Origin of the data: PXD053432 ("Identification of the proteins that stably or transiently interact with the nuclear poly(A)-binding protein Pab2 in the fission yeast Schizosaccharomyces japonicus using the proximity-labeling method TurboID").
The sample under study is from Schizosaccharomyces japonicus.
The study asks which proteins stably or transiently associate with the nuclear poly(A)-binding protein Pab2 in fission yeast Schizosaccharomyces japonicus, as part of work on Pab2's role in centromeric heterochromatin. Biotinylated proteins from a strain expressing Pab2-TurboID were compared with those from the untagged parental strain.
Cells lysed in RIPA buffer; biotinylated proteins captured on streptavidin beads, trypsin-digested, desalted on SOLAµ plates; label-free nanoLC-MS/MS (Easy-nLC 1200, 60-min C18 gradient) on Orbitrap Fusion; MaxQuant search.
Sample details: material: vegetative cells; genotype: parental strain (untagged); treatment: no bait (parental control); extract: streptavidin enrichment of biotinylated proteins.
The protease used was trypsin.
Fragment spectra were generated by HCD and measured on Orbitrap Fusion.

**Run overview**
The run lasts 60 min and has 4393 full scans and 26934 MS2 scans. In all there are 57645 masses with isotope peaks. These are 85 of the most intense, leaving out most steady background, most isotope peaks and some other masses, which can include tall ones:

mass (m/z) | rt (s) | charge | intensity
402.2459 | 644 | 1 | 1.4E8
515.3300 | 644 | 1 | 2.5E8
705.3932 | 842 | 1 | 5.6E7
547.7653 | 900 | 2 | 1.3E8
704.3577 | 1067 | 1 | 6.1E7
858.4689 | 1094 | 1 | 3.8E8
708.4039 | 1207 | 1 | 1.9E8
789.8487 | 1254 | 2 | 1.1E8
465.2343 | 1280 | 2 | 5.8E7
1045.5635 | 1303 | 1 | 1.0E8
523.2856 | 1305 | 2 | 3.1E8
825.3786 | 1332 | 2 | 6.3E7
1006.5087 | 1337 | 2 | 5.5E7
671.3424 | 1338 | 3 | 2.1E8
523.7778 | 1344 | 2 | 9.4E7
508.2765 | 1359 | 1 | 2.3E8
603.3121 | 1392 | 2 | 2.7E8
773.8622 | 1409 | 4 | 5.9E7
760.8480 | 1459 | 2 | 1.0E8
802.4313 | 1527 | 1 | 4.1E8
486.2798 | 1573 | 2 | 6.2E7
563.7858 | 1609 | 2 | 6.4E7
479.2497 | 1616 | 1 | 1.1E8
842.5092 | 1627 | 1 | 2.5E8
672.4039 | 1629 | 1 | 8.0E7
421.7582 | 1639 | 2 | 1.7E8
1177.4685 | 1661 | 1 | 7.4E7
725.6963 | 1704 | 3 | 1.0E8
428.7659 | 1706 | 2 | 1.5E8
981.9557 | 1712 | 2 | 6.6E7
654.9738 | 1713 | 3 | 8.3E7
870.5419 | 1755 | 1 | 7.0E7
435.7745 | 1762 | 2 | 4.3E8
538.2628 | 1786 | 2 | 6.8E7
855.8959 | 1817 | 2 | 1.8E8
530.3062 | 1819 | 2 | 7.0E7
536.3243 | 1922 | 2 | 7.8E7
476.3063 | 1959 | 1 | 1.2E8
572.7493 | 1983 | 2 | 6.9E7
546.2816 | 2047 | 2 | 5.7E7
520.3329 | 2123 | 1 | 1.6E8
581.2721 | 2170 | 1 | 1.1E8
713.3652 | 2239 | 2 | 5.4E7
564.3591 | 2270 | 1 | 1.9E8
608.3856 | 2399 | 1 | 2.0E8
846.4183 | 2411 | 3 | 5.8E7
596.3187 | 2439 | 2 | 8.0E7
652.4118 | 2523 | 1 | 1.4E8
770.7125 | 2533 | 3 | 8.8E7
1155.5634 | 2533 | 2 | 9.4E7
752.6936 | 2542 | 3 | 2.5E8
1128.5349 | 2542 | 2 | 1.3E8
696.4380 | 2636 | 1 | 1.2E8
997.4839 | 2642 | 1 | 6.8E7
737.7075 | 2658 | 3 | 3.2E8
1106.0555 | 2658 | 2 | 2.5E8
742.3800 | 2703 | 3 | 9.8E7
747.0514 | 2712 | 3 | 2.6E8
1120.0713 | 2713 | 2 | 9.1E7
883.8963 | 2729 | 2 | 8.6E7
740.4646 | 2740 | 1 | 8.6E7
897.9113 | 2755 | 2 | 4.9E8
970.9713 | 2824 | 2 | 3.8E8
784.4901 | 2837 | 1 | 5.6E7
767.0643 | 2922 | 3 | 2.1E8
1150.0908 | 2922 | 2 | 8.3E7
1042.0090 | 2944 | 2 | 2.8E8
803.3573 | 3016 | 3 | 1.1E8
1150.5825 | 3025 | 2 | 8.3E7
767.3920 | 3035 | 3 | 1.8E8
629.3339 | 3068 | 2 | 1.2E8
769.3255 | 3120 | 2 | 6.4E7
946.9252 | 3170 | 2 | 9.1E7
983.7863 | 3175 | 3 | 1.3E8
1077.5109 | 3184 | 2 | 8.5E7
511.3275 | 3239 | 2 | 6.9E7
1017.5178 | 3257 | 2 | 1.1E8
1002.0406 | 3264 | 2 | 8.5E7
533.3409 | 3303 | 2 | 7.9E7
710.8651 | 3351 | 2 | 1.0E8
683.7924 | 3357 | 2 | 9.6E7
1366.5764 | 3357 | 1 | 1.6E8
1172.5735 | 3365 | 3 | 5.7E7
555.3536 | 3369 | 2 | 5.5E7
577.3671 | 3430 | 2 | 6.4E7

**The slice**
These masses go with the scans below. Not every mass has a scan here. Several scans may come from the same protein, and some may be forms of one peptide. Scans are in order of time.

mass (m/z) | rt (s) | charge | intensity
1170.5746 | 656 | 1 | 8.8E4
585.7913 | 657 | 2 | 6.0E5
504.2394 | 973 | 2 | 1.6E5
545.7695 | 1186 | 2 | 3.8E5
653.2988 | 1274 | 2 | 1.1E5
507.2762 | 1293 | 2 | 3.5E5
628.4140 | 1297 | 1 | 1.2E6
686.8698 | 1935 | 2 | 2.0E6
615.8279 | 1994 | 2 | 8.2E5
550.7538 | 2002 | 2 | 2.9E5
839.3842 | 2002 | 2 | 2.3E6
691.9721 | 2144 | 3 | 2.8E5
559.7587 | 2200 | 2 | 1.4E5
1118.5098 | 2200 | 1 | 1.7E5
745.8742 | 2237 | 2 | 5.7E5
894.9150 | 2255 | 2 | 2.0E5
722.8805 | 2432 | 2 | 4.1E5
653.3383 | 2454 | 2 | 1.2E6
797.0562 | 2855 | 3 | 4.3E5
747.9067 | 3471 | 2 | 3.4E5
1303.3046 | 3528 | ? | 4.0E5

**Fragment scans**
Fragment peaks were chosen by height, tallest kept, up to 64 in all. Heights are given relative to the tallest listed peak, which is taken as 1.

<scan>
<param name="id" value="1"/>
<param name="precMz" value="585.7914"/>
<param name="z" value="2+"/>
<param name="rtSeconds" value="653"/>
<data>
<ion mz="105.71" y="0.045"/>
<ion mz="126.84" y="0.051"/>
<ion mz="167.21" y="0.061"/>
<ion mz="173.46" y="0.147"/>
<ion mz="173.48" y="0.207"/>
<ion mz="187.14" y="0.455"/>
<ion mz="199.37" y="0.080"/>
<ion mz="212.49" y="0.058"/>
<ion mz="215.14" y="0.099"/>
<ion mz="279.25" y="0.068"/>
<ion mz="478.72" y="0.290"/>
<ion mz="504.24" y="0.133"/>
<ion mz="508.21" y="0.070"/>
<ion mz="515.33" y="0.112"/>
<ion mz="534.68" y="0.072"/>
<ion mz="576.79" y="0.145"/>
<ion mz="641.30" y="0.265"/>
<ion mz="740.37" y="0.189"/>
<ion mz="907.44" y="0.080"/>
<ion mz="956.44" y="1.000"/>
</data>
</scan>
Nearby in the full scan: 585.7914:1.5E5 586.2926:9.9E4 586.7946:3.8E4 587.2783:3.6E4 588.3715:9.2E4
Fragment ions:
| m/z | ion |
|---|---|
| 187.14 | a2 |
| 215.14 | b2 |
| 478.72 | y9(2+) |
| 504.24 | y5 |
| 576.79 | precursor-H2O(2+) |
| 641.30 | y6 |
| 740.37 | y7 |
| 956.44 | y9 |
Peptide: TISEVHNEGGK, probability 0.90

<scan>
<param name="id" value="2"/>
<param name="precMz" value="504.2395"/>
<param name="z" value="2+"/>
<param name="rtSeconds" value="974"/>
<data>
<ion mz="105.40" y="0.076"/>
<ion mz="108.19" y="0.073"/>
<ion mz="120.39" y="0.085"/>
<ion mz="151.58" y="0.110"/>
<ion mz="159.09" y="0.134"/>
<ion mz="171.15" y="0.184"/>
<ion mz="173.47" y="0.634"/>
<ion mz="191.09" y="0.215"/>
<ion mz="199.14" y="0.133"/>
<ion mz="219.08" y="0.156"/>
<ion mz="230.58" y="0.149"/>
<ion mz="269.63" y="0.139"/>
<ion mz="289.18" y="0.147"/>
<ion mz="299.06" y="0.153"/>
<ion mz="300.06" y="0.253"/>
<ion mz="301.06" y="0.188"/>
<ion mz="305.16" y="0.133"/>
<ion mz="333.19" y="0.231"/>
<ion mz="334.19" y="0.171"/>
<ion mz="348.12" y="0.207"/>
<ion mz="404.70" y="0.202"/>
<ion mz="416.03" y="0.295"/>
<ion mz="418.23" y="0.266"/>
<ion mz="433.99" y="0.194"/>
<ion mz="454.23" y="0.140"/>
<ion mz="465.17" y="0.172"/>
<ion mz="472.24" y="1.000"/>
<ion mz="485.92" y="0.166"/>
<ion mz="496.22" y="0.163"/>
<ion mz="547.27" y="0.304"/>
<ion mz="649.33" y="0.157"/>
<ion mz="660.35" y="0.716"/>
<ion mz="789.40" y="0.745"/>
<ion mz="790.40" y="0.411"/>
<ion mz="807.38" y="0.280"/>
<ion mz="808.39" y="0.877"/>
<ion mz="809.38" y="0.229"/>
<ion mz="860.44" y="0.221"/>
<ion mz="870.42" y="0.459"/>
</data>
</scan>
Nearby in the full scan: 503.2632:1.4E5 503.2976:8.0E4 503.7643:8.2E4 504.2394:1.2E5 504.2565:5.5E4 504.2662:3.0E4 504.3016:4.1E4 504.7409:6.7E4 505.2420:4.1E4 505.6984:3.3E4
Fragment ions:
| m/z | ion |
|---|---|
| 191.09 | a2 |
| 219.08 | b2 |
| 289.18 | y3 |
| 348.12 | b3 |
| 418.23 | y4 |
| 472.24 | precursor-CH4SO(2+) |
| 547.27 | y5 |
| 660.35 | y6 |
| 789.40 | y7 |
| 860.44 | y8 |
Peptide: M[+15.9949]AELEEAAK, probability 0.99

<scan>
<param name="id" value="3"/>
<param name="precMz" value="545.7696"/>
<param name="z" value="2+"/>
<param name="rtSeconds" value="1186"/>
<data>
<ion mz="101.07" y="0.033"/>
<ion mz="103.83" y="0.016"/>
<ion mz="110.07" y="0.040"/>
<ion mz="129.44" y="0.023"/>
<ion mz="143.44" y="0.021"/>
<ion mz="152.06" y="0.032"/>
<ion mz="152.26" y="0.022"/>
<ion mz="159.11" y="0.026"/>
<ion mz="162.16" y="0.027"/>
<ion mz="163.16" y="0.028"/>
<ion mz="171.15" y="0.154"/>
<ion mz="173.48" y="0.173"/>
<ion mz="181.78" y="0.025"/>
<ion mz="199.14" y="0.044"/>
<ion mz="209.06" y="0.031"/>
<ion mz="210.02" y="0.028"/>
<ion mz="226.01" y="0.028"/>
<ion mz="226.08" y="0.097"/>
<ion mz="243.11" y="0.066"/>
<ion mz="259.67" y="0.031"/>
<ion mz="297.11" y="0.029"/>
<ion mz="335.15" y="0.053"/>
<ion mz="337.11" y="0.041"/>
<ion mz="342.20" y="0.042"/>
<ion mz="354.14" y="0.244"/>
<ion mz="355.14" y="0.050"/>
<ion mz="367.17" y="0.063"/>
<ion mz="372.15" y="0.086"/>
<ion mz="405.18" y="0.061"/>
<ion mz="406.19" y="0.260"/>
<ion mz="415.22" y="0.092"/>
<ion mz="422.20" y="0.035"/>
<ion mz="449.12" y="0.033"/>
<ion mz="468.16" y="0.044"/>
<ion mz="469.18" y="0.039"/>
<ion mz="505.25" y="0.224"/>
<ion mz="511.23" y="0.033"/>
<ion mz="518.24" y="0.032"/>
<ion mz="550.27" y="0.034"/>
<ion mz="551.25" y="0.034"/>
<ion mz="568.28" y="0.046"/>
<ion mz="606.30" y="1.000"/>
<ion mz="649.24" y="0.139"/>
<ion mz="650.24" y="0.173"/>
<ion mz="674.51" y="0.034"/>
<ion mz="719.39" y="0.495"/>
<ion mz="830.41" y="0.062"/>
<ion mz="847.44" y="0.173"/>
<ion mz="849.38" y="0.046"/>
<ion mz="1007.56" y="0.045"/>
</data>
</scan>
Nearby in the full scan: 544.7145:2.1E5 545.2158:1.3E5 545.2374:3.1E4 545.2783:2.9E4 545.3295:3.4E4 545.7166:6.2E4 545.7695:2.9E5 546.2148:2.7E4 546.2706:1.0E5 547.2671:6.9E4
Fragment ions:
| m/z | ion |
|---|---|
| 101.07 | immonium Q |
| 226.08 | b2-H2O |
| 243.11 | NQ internal |
| 335.15 | y2 |
| 354.14 | b3-H2O |
| 372.15 | b3 |
| 406.19 | y3 |
| 415.22 | y7-H2O(2+) |
| 505.25 | y4 |
| 606.30 | y5 |
| 719.39 | y6 |
| 847.44 | y7 |
Peptide: ENQITVAC[+57.0215]R, probability 0.99

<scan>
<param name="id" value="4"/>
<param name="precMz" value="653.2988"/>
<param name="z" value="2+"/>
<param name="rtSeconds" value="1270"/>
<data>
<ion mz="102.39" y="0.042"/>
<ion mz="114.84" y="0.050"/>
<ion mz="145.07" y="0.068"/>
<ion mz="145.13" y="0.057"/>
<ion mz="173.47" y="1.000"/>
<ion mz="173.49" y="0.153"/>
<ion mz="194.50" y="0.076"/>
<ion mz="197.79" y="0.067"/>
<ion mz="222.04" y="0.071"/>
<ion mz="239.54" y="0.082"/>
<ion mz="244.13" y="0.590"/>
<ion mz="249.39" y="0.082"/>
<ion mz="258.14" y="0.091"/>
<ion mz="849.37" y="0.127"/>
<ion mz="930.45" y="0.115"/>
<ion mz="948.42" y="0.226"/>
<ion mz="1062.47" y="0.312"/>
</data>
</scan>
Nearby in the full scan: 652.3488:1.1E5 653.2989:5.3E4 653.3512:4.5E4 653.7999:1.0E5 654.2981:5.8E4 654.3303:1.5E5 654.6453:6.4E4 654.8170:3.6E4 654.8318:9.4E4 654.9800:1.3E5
Fragment ions:
| m/z | ion |
|---|---|
| 244.13 | y2 |
| 849.37 | b7 |
| 948.42 | b8 |
| 1062.47 | b9 |
Peptide: HVC[+57.0215]TTSYVNPQ, probability 0.85

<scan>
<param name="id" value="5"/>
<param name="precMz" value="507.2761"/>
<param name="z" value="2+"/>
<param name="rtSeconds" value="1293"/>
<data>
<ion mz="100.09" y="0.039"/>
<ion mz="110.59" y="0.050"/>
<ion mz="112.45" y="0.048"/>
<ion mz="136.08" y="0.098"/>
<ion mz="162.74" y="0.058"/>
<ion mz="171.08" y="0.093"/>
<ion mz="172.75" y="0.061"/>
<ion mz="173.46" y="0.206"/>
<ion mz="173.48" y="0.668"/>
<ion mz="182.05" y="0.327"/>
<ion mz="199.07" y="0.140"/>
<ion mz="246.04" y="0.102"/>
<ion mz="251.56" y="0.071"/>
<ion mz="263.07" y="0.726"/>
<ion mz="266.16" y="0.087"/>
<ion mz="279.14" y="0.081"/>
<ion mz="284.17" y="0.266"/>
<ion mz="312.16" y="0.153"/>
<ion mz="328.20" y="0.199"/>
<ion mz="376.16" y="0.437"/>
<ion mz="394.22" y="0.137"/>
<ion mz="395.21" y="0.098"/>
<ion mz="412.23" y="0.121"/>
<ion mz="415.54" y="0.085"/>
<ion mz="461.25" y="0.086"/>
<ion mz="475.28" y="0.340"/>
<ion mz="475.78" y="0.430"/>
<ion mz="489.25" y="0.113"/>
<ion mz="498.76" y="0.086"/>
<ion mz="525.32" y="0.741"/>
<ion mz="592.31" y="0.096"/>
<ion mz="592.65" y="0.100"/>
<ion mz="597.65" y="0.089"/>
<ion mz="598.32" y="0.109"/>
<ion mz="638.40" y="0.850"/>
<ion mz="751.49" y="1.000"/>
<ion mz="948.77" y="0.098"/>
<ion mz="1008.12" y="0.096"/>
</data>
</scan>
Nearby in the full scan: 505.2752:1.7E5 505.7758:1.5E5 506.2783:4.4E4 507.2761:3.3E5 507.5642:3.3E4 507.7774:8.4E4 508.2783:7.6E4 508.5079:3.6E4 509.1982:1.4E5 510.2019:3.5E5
Fragment ions:
| m/z | ion |
|---|---|
| 263.07 | b2 |
| 266.16 | y2-H2O |
| 284.17 | y2 |
| 312.16 | b3-CH4SO |
| 376.16 | b3 |
| 394.22 | y3-H2O |
| 395.21 | y3-NH3 |
| 412.23 | y3 |
| 475.28 | precursor-CH4SO(2+) |
| 489.25 | b4 |
| 498.76 | precursor-NH3(2+) |
| 525.32 | y4 |
| 638.40 | y5 |
| 751.49 | y6 |
Peptide: DM[+15.9949]LILQHK, probability 0.99

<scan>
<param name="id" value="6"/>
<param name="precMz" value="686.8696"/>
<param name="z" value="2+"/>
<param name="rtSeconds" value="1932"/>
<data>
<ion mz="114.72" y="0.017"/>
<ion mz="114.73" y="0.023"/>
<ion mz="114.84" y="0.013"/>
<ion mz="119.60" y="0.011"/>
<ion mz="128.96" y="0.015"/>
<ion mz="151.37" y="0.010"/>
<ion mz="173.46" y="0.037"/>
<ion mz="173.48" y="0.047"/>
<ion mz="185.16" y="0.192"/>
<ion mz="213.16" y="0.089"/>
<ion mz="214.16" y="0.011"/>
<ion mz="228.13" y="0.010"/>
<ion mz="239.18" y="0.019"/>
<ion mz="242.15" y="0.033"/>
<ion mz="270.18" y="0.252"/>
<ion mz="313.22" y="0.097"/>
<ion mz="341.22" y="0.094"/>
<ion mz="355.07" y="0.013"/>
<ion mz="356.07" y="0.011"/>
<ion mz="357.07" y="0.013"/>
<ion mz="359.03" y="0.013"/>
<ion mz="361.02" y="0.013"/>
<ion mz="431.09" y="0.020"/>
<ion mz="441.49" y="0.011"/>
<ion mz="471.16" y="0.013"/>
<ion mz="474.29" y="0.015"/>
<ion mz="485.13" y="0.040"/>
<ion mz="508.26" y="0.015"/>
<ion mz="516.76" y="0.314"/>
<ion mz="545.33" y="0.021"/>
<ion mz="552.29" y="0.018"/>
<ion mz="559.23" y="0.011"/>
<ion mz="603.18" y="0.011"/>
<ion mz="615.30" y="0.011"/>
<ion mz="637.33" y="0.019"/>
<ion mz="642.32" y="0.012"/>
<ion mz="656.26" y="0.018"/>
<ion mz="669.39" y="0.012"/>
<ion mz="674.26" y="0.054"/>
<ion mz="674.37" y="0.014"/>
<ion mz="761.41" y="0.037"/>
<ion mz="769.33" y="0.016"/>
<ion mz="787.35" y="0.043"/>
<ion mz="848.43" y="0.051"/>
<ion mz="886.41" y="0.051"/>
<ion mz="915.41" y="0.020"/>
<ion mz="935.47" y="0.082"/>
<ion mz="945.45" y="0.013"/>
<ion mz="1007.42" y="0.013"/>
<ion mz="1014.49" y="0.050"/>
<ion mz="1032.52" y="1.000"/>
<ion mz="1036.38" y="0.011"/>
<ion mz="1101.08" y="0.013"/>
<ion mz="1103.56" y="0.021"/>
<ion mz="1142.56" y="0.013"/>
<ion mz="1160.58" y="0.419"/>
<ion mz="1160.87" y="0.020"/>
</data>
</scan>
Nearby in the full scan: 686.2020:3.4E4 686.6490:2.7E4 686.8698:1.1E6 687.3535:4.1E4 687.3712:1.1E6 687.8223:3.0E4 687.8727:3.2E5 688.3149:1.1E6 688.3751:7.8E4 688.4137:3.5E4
Fragment ions:
| m/z | ion |
|---|---|
| 185.16 | a2 |
| 213.16 | b2 |
| 242.15 | IGA internal |
| 270.18 | b3 |
| 313.22 | a4 |
| 341.22 | b4 |
| 474.29 | y4 |
| 516.76 | y10(2+) |
| 545.33 | y5 |
| 552.29 | y11(2+) |
| 559.23 | PSSSEA internal |
| 637.33 | y13(2+) |
| 674.37 | y6 |
| 761.41 | y7 |
| 848.43 | y8 |
| 935.47 | y9 |
| 1032.52 | y10 |
| 1103.56 | y11 |
| 1142.56 | y12-H2O |
| 1160.58 | y12 |
Peptide: VIGAPSSSEADLVK, probability 0.99

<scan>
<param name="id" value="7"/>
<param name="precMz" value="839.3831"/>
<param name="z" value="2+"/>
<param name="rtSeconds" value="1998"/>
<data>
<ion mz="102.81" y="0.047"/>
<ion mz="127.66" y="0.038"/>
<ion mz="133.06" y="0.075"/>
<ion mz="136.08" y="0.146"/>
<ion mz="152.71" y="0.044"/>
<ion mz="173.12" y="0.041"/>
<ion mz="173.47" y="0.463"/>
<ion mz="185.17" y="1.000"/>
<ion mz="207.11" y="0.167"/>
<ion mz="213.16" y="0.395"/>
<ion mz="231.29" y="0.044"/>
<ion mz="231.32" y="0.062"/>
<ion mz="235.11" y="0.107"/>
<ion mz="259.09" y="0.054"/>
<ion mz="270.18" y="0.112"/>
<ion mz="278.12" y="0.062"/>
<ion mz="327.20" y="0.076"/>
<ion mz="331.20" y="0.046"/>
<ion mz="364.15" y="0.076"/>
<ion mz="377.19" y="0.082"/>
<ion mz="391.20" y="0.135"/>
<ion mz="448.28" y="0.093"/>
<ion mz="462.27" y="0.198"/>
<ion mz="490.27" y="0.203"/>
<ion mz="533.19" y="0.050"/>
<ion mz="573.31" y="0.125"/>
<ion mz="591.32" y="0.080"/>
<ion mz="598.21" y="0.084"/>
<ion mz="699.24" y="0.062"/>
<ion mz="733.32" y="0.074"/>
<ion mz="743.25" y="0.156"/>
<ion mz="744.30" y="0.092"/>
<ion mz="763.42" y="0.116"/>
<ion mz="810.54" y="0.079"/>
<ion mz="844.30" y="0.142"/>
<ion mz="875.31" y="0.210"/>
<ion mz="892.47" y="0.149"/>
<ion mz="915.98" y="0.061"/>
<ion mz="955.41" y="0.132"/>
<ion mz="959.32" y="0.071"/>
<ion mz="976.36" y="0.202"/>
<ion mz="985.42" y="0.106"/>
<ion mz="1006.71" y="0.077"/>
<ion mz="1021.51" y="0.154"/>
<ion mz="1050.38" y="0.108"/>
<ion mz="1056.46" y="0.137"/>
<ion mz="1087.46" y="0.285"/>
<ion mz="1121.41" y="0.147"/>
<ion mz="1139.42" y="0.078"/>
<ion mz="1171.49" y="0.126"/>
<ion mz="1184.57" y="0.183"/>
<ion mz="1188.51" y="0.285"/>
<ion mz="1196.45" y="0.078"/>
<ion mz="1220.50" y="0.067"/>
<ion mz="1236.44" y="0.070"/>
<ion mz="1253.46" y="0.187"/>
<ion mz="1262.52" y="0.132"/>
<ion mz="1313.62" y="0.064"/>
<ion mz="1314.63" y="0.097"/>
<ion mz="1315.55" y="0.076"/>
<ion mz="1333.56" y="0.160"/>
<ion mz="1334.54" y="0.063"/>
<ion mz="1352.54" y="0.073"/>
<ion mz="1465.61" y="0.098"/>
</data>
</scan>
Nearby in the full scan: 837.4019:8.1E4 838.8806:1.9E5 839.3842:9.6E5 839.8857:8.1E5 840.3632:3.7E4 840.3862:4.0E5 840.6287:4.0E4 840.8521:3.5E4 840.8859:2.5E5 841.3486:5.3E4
Fragment ions:
| m/z | ion |
|---|---|
| 136.08 | immonium Y |
| 207.11 | a2 |
| 235.11 | b2 |
| 364.15 | b3 |
| 448.28 | y4 |
| 763.42 | y7 |
| 892.47 | y8 |
| 1021.51 | y9 |
| 1184.57 | y10 |
| 1313.62 | y11 |
| 1314.63 | y11+i |
Peptide: AYEEYEESEVSTIK picked at isotope +1, probability 0.90

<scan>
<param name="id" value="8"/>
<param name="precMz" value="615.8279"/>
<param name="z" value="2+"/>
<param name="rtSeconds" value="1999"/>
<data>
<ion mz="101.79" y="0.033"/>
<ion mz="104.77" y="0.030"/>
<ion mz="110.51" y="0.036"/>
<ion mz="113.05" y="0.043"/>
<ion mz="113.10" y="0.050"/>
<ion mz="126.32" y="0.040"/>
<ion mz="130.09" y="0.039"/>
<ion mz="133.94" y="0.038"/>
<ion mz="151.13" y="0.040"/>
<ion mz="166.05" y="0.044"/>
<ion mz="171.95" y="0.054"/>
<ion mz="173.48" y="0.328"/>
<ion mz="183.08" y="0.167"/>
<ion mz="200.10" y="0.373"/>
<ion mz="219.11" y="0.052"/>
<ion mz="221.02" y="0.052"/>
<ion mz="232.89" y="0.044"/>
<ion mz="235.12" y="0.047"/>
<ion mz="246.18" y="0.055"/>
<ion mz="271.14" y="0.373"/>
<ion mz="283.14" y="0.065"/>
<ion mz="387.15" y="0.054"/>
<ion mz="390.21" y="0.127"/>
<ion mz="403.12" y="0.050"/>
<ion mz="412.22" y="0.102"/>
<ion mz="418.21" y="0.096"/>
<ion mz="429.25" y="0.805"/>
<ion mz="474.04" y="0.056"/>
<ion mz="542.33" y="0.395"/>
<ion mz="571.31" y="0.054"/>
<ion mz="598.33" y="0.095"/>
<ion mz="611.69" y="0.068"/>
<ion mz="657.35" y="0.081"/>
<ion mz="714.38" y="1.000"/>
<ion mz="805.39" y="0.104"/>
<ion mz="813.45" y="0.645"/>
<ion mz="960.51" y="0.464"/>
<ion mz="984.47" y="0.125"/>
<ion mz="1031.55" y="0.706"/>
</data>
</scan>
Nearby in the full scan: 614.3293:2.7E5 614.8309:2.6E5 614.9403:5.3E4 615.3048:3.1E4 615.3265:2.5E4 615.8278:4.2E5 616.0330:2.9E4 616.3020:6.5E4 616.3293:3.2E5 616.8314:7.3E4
Fragment ions:
| m/z | ion |
|---|---|
| 130.09 | y1-NH3 |
| 183.08 | b2-NH3 |
| 200.10 | b2 |
| 219.11 | AF internal |
| 271.14 | b3 |
| 283.14 | PNA internal |
| 390.21 | a4 |
| 412.22 | y4-NH3 |
| 418.21 | b4 |
| 429.25 | y4 |
| 542.33 | y5 |
| 571.31 | y11-H2O(2+) |
| 657.35 | y6 |
| 714.38 | y7 |
| 813.45 | y8 |
| 960.51 | y9 |
| 1031.55 | y10 |
Peptide: AQAFVGDIPNAK, probability 0.99

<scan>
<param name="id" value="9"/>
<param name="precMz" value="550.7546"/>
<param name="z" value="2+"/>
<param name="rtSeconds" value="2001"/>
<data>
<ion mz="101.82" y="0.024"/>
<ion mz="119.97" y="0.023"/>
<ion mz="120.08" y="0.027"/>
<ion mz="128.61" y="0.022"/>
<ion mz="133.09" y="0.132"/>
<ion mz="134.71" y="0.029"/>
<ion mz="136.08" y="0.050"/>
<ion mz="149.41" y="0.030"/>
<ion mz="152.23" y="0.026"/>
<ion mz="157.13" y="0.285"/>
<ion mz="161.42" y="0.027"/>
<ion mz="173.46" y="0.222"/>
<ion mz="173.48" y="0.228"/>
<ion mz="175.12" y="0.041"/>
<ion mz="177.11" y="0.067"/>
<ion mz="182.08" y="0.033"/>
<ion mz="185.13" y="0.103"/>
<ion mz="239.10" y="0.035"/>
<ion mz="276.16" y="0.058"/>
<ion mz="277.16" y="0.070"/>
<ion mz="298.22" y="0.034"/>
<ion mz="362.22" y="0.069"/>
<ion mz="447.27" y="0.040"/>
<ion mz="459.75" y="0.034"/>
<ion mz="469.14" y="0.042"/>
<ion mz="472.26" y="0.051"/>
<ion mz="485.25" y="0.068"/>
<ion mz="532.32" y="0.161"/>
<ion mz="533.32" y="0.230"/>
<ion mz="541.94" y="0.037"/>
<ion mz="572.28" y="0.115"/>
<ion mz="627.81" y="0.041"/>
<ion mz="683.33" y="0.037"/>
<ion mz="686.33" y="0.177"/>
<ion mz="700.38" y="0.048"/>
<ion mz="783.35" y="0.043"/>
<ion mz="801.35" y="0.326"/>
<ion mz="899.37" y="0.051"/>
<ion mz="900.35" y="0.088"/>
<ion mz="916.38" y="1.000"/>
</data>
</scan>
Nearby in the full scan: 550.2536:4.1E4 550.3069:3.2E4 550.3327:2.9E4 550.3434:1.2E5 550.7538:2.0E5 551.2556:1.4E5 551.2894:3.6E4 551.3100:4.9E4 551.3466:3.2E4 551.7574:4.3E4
Fragment ions:
| m/z | ion |
|---|---|
| 120.08 | immonium F |
| 136.08 | immonium Y |
| 157.13 | a2 |
| 175.12 | y1 |
| 185.13 | b2 |
| 485.25 | y3 |
| 572.28 | y4 |
| 686.33 | y5 |
| 783.35 | y6-H2O |
| 801.35 | y6 |
| 916.38 | y7 |
Peptide: ALDDNSYFR, probability 0.99

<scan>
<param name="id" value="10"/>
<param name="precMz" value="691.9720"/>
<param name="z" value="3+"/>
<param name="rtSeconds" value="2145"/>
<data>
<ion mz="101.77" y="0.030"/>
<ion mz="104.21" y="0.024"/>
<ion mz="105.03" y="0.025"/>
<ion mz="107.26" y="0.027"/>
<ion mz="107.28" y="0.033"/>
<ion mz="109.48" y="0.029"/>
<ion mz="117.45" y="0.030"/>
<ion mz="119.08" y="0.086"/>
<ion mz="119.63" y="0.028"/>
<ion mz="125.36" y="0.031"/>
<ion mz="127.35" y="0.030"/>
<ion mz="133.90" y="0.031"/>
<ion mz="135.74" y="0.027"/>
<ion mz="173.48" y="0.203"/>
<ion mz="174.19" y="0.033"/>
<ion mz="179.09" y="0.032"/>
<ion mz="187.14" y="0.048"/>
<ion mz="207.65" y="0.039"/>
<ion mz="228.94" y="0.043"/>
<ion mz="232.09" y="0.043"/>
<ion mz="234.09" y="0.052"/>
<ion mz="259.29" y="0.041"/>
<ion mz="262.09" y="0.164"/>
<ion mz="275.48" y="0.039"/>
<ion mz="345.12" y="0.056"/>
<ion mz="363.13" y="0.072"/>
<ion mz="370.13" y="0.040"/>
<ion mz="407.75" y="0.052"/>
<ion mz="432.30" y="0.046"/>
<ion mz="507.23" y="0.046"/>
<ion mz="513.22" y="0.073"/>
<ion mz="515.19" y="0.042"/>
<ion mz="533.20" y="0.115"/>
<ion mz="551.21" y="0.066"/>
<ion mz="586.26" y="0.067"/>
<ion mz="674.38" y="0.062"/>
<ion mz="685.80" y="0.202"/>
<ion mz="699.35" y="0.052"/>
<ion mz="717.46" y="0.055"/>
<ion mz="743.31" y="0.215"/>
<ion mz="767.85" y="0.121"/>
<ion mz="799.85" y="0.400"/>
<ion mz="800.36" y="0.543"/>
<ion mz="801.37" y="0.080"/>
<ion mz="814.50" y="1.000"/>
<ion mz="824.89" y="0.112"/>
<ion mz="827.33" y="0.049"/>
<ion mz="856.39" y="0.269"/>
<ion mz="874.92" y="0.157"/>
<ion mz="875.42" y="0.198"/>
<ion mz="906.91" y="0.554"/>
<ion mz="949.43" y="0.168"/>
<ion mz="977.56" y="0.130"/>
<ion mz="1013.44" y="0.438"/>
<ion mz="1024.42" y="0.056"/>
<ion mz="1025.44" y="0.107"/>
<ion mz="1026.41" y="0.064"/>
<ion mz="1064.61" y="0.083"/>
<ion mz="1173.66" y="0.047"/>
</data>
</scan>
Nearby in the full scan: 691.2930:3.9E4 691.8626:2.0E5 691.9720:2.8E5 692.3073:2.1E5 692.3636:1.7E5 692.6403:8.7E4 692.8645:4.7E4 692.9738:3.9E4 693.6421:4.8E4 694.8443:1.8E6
Fragment ions:
| m/z | ion |
|---|---|
| 234.09 | a2 |
| 262.09 | b2 |
| 345.12 | b3-H2O |
| 363.13 | b3 |
| 507.23 | y9(2+) |
| 685.80 | y12(2+) |
| 743.31 | y13(2+) |
| 767.85 | y14-CH4SO(2+) |
| 799.85 | y14(2+) |
| 800.36 | y14(2+)+i |
| 856.39 | y15(2+) |
| 874.92 | y16-CH4SO(2+) |
| 875.42 | y16-CH4SO(2+)+i |
| 906.91 | y16(2+) |
| 949.43 | y9-CH4SO |
| 1013.44 | y9 |
Peptide: TC[+57.0215]TILDYGHPDGYTSM[+15.9949]AR, probability 0.90

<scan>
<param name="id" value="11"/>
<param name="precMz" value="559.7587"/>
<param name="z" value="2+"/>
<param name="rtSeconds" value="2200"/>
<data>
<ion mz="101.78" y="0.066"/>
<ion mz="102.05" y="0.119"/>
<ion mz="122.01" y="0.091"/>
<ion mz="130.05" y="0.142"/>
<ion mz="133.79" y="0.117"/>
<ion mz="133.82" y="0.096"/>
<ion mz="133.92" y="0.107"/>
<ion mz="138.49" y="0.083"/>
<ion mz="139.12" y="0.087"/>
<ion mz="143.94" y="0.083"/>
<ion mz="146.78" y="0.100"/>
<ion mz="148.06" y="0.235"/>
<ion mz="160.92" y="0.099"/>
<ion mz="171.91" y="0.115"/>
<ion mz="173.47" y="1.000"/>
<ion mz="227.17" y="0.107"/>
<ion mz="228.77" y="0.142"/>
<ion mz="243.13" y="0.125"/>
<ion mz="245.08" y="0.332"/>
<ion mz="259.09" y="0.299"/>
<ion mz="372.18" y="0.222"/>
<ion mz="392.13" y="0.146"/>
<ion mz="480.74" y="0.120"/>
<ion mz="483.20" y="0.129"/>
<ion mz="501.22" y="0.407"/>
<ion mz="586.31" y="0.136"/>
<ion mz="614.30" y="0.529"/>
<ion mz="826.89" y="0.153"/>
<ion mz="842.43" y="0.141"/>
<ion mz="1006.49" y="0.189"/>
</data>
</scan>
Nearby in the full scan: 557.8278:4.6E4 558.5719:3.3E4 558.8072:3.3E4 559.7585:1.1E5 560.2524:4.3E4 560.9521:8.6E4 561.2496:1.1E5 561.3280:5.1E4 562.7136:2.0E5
Fragment ions:
| m/z | ion |
|---|---|
| 102.05 | immonium E |
| 130.05 | y1-H2O |
| 148.06 | y1 |
| 243.13 | b2 |
| 245.08 | DE internal |
| 259.09 | y2-H2O |
| 372.18 | b3 |
| 392.13 | y3 |
| 483.20 | b4-H2O |
| 501.22 | b4 |
| 586.31 | a5 |
| 614.30 | b5 |
Peptide: LEEEIIDEE, probability 0.99

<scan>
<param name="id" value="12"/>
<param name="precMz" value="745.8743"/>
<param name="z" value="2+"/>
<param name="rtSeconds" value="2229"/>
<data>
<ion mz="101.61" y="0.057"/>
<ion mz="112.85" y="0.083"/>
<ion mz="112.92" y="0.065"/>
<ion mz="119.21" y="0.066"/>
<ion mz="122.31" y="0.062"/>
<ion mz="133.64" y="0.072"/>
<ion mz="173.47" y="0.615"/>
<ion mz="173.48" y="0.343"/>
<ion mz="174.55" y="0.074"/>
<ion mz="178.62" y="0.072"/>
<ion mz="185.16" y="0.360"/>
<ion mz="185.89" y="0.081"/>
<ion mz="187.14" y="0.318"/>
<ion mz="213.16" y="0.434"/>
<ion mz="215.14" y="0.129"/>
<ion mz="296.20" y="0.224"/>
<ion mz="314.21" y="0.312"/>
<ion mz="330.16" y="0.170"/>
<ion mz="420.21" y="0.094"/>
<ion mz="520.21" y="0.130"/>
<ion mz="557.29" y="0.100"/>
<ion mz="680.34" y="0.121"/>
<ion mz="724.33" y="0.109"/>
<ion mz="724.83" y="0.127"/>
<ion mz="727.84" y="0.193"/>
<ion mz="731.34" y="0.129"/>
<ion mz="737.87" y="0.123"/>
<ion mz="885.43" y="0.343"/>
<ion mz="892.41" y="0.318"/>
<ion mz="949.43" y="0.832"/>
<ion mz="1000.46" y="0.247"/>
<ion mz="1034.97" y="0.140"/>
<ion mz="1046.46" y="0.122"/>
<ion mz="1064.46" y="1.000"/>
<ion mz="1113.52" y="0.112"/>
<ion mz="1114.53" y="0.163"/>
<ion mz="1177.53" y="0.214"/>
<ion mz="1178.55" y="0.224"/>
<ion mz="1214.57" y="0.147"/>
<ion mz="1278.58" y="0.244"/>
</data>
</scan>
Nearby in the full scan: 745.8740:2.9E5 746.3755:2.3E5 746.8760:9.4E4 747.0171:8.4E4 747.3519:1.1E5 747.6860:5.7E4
Fragment ions:
| m/z | ion |
|---|---|
| 185.16 | a2 |
| 187.14 | TI-CO internal |
| 213.16 | b2 |
| 215.14 | TI internal |
| 296.20 | b3-H2O |
| 314.21 | b3 |
| 330.16 | TID internal |
| 420.21 | y4 |
| 680.34 | y6 |
| 885.43 | y9-CH4SO |
| 892.41 | y8 |
| 949.43 | y9 |
| 1000.46 | y10-CH4SO |
| 1046.46 | y10-H2O |
| 1064.46 | y10 |
| 1177.53 | y11 |
| 1278.58 | y12 |
Peptide: LVTIDGPDLM[+15.9949]DSAK, probability 0.99

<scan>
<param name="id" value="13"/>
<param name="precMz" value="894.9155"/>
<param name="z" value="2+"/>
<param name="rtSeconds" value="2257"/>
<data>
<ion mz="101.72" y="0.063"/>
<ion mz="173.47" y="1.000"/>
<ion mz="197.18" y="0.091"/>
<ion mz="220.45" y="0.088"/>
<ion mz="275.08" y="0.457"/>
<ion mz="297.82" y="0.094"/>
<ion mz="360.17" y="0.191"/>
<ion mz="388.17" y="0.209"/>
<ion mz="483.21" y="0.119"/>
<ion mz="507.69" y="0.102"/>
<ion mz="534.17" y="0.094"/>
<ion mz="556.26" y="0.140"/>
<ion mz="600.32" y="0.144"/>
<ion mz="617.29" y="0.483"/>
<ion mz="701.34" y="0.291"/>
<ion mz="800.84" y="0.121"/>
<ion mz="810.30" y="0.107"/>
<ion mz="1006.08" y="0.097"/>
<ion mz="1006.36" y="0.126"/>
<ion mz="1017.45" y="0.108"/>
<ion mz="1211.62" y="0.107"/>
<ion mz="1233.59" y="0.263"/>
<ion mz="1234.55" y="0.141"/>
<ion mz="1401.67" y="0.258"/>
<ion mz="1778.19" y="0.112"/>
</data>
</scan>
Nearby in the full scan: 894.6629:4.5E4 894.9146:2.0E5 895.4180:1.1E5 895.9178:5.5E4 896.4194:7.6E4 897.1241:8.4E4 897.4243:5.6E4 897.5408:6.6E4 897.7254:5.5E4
Fragment ions:
| m/z | ion |
|---|---|
| 275.08 | b3 |
| 360.17 | a4 |
| 388.17 | b4 |
| 556.26 | b6 |
| 617.29 | y11(2+) |
| 701.34 | y13(2+) |
| 1233.59 | y11 |
| 1401.67 | y13 |
Peptide: C[+57.0215]GGLPAPEDSNNPLGYK, probability 0.60

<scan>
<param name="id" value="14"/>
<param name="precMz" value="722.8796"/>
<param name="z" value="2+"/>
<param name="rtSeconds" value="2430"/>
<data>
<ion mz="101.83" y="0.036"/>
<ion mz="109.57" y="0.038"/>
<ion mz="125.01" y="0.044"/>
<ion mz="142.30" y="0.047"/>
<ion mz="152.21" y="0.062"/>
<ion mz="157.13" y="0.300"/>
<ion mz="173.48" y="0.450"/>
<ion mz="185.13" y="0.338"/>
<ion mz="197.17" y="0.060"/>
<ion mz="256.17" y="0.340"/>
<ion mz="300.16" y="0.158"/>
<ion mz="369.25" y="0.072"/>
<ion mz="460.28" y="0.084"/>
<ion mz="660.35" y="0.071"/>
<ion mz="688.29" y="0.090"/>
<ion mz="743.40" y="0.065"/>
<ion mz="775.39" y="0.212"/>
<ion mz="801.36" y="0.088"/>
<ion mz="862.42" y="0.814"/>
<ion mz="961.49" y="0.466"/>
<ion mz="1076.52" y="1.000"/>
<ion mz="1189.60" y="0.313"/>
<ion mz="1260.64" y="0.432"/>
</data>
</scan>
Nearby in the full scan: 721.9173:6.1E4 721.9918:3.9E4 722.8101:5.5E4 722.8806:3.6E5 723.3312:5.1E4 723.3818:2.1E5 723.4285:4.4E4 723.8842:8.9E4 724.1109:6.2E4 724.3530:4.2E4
Fragment ions:
| m/z | ion |
|---|---|
| 157.13 | a2 |
| 185.13 | b2 |
| 256.17 | b3 |
| 300.16 | ALD internal |
| 369.25 | b4 |
| 460.28 | y4 |
| 660.35 | y6 |
| 775.39 | y7 |
| 862.42 | y8 |
| 961.49 | y9 |
| 1076.52 | y10 |
| 1189.60 | y11 |
| 1260.64 | y12 |
Peptide: AIALDVSDEAALEK, probability 0.99

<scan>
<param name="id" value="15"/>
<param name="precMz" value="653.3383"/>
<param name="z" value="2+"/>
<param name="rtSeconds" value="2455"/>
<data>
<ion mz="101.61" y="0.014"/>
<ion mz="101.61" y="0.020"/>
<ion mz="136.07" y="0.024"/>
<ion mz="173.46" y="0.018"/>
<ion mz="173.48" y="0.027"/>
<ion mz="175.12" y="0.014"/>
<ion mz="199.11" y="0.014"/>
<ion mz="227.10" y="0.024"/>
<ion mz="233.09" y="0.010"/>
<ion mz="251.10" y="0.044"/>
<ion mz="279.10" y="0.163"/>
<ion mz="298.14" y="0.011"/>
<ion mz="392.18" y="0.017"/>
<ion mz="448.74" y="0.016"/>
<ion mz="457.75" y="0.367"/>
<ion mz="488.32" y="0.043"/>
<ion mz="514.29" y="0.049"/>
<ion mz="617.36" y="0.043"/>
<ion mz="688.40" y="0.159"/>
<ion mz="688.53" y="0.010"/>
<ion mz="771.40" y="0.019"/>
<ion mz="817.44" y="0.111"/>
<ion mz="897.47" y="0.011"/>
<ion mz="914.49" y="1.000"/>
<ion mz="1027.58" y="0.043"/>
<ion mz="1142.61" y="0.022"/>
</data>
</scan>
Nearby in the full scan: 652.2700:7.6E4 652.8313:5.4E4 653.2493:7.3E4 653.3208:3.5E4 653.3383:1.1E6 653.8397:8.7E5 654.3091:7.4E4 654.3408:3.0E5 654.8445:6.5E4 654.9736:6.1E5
Fragment ions:
| m/z | ion |
|---|---|
| 136.07 | immonium Y |
| 175.12 | y1 |
| 199.11 | PE-CO internal |
| 227.10 | PE internal |
| 251.10 | a2 |
| 279.10 | b2 |
| 298.14 | PEA internal |
| 392.18 | b3 |
| 448.74 | y8-H2O(2+) |
| 457.75 | y8(2+) |
| 488.32 | y4 |
| 514.29 | y9(2+) |
| 617.36 | y5 |
| 688.40 | y6 |
| 817.44 | y7 |
| 897.47 | y8-NH3 |
| 914.49 | y8 |
| 1027.58 | y9 |
| 1142.61 | y10 |
Peptide: YDIPEAETVIR, probability 0.99

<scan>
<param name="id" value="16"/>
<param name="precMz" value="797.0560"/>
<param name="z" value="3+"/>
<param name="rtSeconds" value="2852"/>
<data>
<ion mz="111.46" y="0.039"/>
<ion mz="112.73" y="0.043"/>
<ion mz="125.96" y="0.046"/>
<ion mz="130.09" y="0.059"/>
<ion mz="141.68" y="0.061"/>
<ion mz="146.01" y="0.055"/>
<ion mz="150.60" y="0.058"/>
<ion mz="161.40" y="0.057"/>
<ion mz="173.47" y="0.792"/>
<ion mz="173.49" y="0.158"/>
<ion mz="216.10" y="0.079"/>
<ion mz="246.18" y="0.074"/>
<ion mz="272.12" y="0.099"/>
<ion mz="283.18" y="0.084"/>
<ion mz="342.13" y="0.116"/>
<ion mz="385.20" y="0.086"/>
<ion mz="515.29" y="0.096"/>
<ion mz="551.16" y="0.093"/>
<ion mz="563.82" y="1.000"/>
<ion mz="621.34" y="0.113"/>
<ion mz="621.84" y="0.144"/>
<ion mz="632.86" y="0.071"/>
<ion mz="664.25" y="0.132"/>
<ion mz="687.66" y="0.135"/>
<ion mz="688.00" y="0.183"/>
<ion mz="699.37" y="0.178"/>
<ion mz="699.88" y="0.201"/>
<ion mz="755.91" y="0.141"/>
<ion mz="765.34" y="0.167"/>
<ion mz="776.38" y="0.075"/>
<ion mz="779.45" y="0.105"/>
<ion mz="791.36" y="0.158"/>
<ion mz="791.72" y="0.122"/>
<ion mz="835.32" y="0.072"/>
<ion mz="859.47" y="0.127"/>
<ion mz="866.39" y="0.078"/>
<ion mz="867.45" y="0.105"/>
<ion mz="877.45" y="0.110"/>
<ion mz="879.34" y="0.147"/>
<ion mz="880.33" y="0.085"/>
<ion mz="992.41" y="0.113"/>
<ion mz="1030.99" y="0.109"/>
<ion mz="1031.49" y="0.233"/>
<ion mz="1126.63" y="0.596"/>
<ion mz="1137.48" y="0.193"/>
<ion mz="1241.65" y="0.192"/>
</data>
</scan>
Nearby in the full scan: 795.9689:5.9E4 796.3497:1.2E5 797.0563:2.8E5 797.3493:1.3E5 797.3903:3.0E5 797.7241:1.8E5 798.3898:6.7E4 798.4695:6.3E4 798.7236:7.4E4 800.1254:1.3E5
Fragment ions:
| m/z | ion |
|---|---|
| 130.09 | y1-NH3 |
| 216.10 | b3 |
| 272.12 | GVD internal |
| 515.29 | y9(2+) |
| 551.16 | C[+57.0215]M[+15.9949]NE internal |
| 563.82 | y10(2+) |
| 621.34 | y11(2+) |
| 621.84 | y11(2+)+i |
| 699.37 | y13(2+) |
| 699.88 | y13(2+)+i |
| 755.91 | y14(2+) |
| 791.36 | precursor-NH3(3+) |
| 859.47 | y7 |
| 877.45 | y16(2+) |
| 879.34 | b8 |
| 992.41 | b9 |
| 1030.99 | y18(2+) |
| 1031.49 | y18(2+)+i |
| 1126.63 | y10 |
| 1241.65 | y11 |
Peptide: AGSIC[+57.0215]M[+15.9949]NEIGVDPGLDHLYAIK, probability 0.90

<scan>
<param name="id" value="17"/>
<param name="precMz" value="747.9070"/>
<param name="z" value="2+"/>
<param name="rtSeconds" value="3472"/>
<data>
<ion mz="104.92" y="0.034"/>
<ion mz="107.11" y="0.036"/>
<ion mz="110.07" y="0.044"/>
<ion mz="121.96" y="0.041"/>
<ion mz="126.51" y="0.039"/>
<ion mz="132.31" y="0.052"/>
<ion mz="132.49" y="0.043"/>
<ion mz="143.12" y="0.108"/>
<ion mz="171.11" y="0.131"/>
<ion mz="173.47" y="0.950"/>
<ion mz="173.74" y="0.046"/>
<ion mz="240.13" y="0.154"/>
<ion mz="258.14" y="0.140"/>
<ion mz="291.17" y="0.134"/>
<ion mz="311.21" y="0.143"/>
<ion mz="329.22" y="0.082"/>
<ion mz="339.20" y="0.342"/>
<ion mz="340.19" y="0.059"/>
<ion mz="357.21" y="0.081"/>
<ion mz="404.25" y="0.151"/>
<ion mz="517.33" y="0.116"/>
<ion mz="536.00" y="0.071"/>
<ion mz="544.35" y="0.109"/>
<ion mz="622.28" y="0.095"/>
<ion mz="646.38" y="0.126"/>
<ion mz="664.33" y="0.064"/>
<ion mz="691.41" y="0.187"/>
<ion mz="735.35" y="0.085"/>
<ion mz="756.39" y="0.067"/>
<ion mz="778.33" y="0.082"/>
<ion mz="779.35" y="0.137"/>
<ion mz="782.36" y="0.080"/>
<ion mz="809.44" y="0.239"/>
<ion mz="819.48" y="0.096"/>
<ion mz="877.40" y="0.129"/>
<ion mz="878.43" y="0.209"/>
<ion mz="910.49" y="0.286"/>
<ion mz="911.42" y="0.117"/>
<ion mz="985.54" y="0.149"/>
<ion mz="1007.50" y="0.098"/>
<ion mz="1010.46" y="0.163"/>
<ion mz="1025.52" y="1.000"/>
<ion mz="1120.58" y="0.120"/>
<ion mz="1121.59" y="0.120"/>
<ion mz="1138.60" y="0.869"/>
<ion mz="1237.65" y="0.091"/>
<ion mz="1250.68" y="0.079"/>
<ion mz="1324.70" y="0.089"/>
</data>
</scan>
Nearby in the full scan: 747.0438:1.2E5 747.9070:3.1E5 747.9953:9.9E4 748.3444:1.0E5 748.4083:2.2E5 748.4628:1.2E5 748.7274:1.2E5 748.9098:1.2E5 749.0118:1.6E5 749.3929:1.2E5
Fragment ions:
| m/z | ion |
|---|---|
| 143.12 | a2 |
| 171.11 | b2 |
| 240.13 | b3-H2O |
| 258.14 | b3 |
| 291.17 | y3 |
| 329.22 | a4 |
| 339.20 | b4-H2O |
| 357.21 | b4 |
| 404.25 | y4 |
| 517.33 | y5 |
| 646.38 | y6 |
| 809.44 | y7 |
| 910.49 | y8 |
| 1007.50 | y9-H2O |
| 1025.52 | y9 |
| 1120.58 | y10-H2O |
| 1121.59 | y10-H2O+i |
| 1138.60 | y10 |
| 1324.70 | y12 |
Peptide: GLSVIDTYEILSGK, probability 0.99

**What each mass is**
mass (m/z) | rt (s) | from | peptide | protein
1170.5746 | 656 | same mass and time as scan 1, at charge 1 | TISEVHNEGGK | lys9
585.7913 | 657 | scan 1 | TISEVHNEGGK | lys9
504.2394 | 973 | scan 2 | M[+15.9949]AELEEAAK | lys9
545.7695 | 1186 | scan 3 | ENQITVAC[+57.0215]R | lys9
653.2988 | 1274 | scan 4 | HVC[+57.0215]TTSYVNPQ | lys9
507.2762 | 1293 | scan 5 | DM[+15.9949]LILQHK | lys9
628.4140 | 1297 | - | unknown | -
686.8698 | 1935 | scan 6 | VIGAPSSSEADLVK | lys9
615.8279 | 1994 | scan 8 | AQAFVGDIPNAK | lys9
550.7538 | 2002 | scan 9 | ALDDNSYFR | fps1
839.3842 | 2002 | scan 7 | AYEEYEESEVSTIK picked at isotope +1 | fps1
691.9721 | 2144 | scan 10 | TC[+57.0215]TILDYGHPDGYTSM[+15.9949]AR | lys9
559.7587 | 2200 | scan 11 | LEEEIIDEE | lys9
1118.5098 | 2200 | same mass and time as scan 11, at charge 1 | LEEEIIDEE | lys9
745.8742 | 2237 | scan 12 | LVTIDGPDLM[+15.9949]DSAK | lys9
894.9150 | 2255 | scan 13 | C[+57.0215]GGLPAPEDSNNPLGYK (uncertain) | lys9, if the peptide is right
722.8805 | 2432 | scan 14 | AIALDVSDEAALEK | lys9
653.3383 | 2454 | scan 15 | YDIPEAETVIR | lys9
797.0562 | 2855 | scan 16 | AGSIC[+57.0215]M[+15.9949]NEIGVDPGLDHLYAIK | lys9
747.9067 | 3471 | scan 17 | GLSVIDTYEILSGK | fps1
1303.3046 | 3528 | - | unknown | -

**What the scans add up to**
- Scans 1, 2, 3, 4, 5, 6, 8, 10, 11, 12, 14, 15 and 16: 13 peptides of Saccharopine dehydrogenase [NADP(+), L-glutamate-forming] (lys9, B6JXD3). These scans cover residues 25-33, 38-63, 93-112, 114-146, 194-207, 232-242, 287-300, 358-365, 379-396 and 442-450 of its 450 residues. Scan 13 may belong here too.
- Scans 7, 9 and 17: 3 peptides of Geranyltranstransferase Fps1 (fps1, B6K405). These scans cover residues 61-83 and 312-325 of its 354 residues.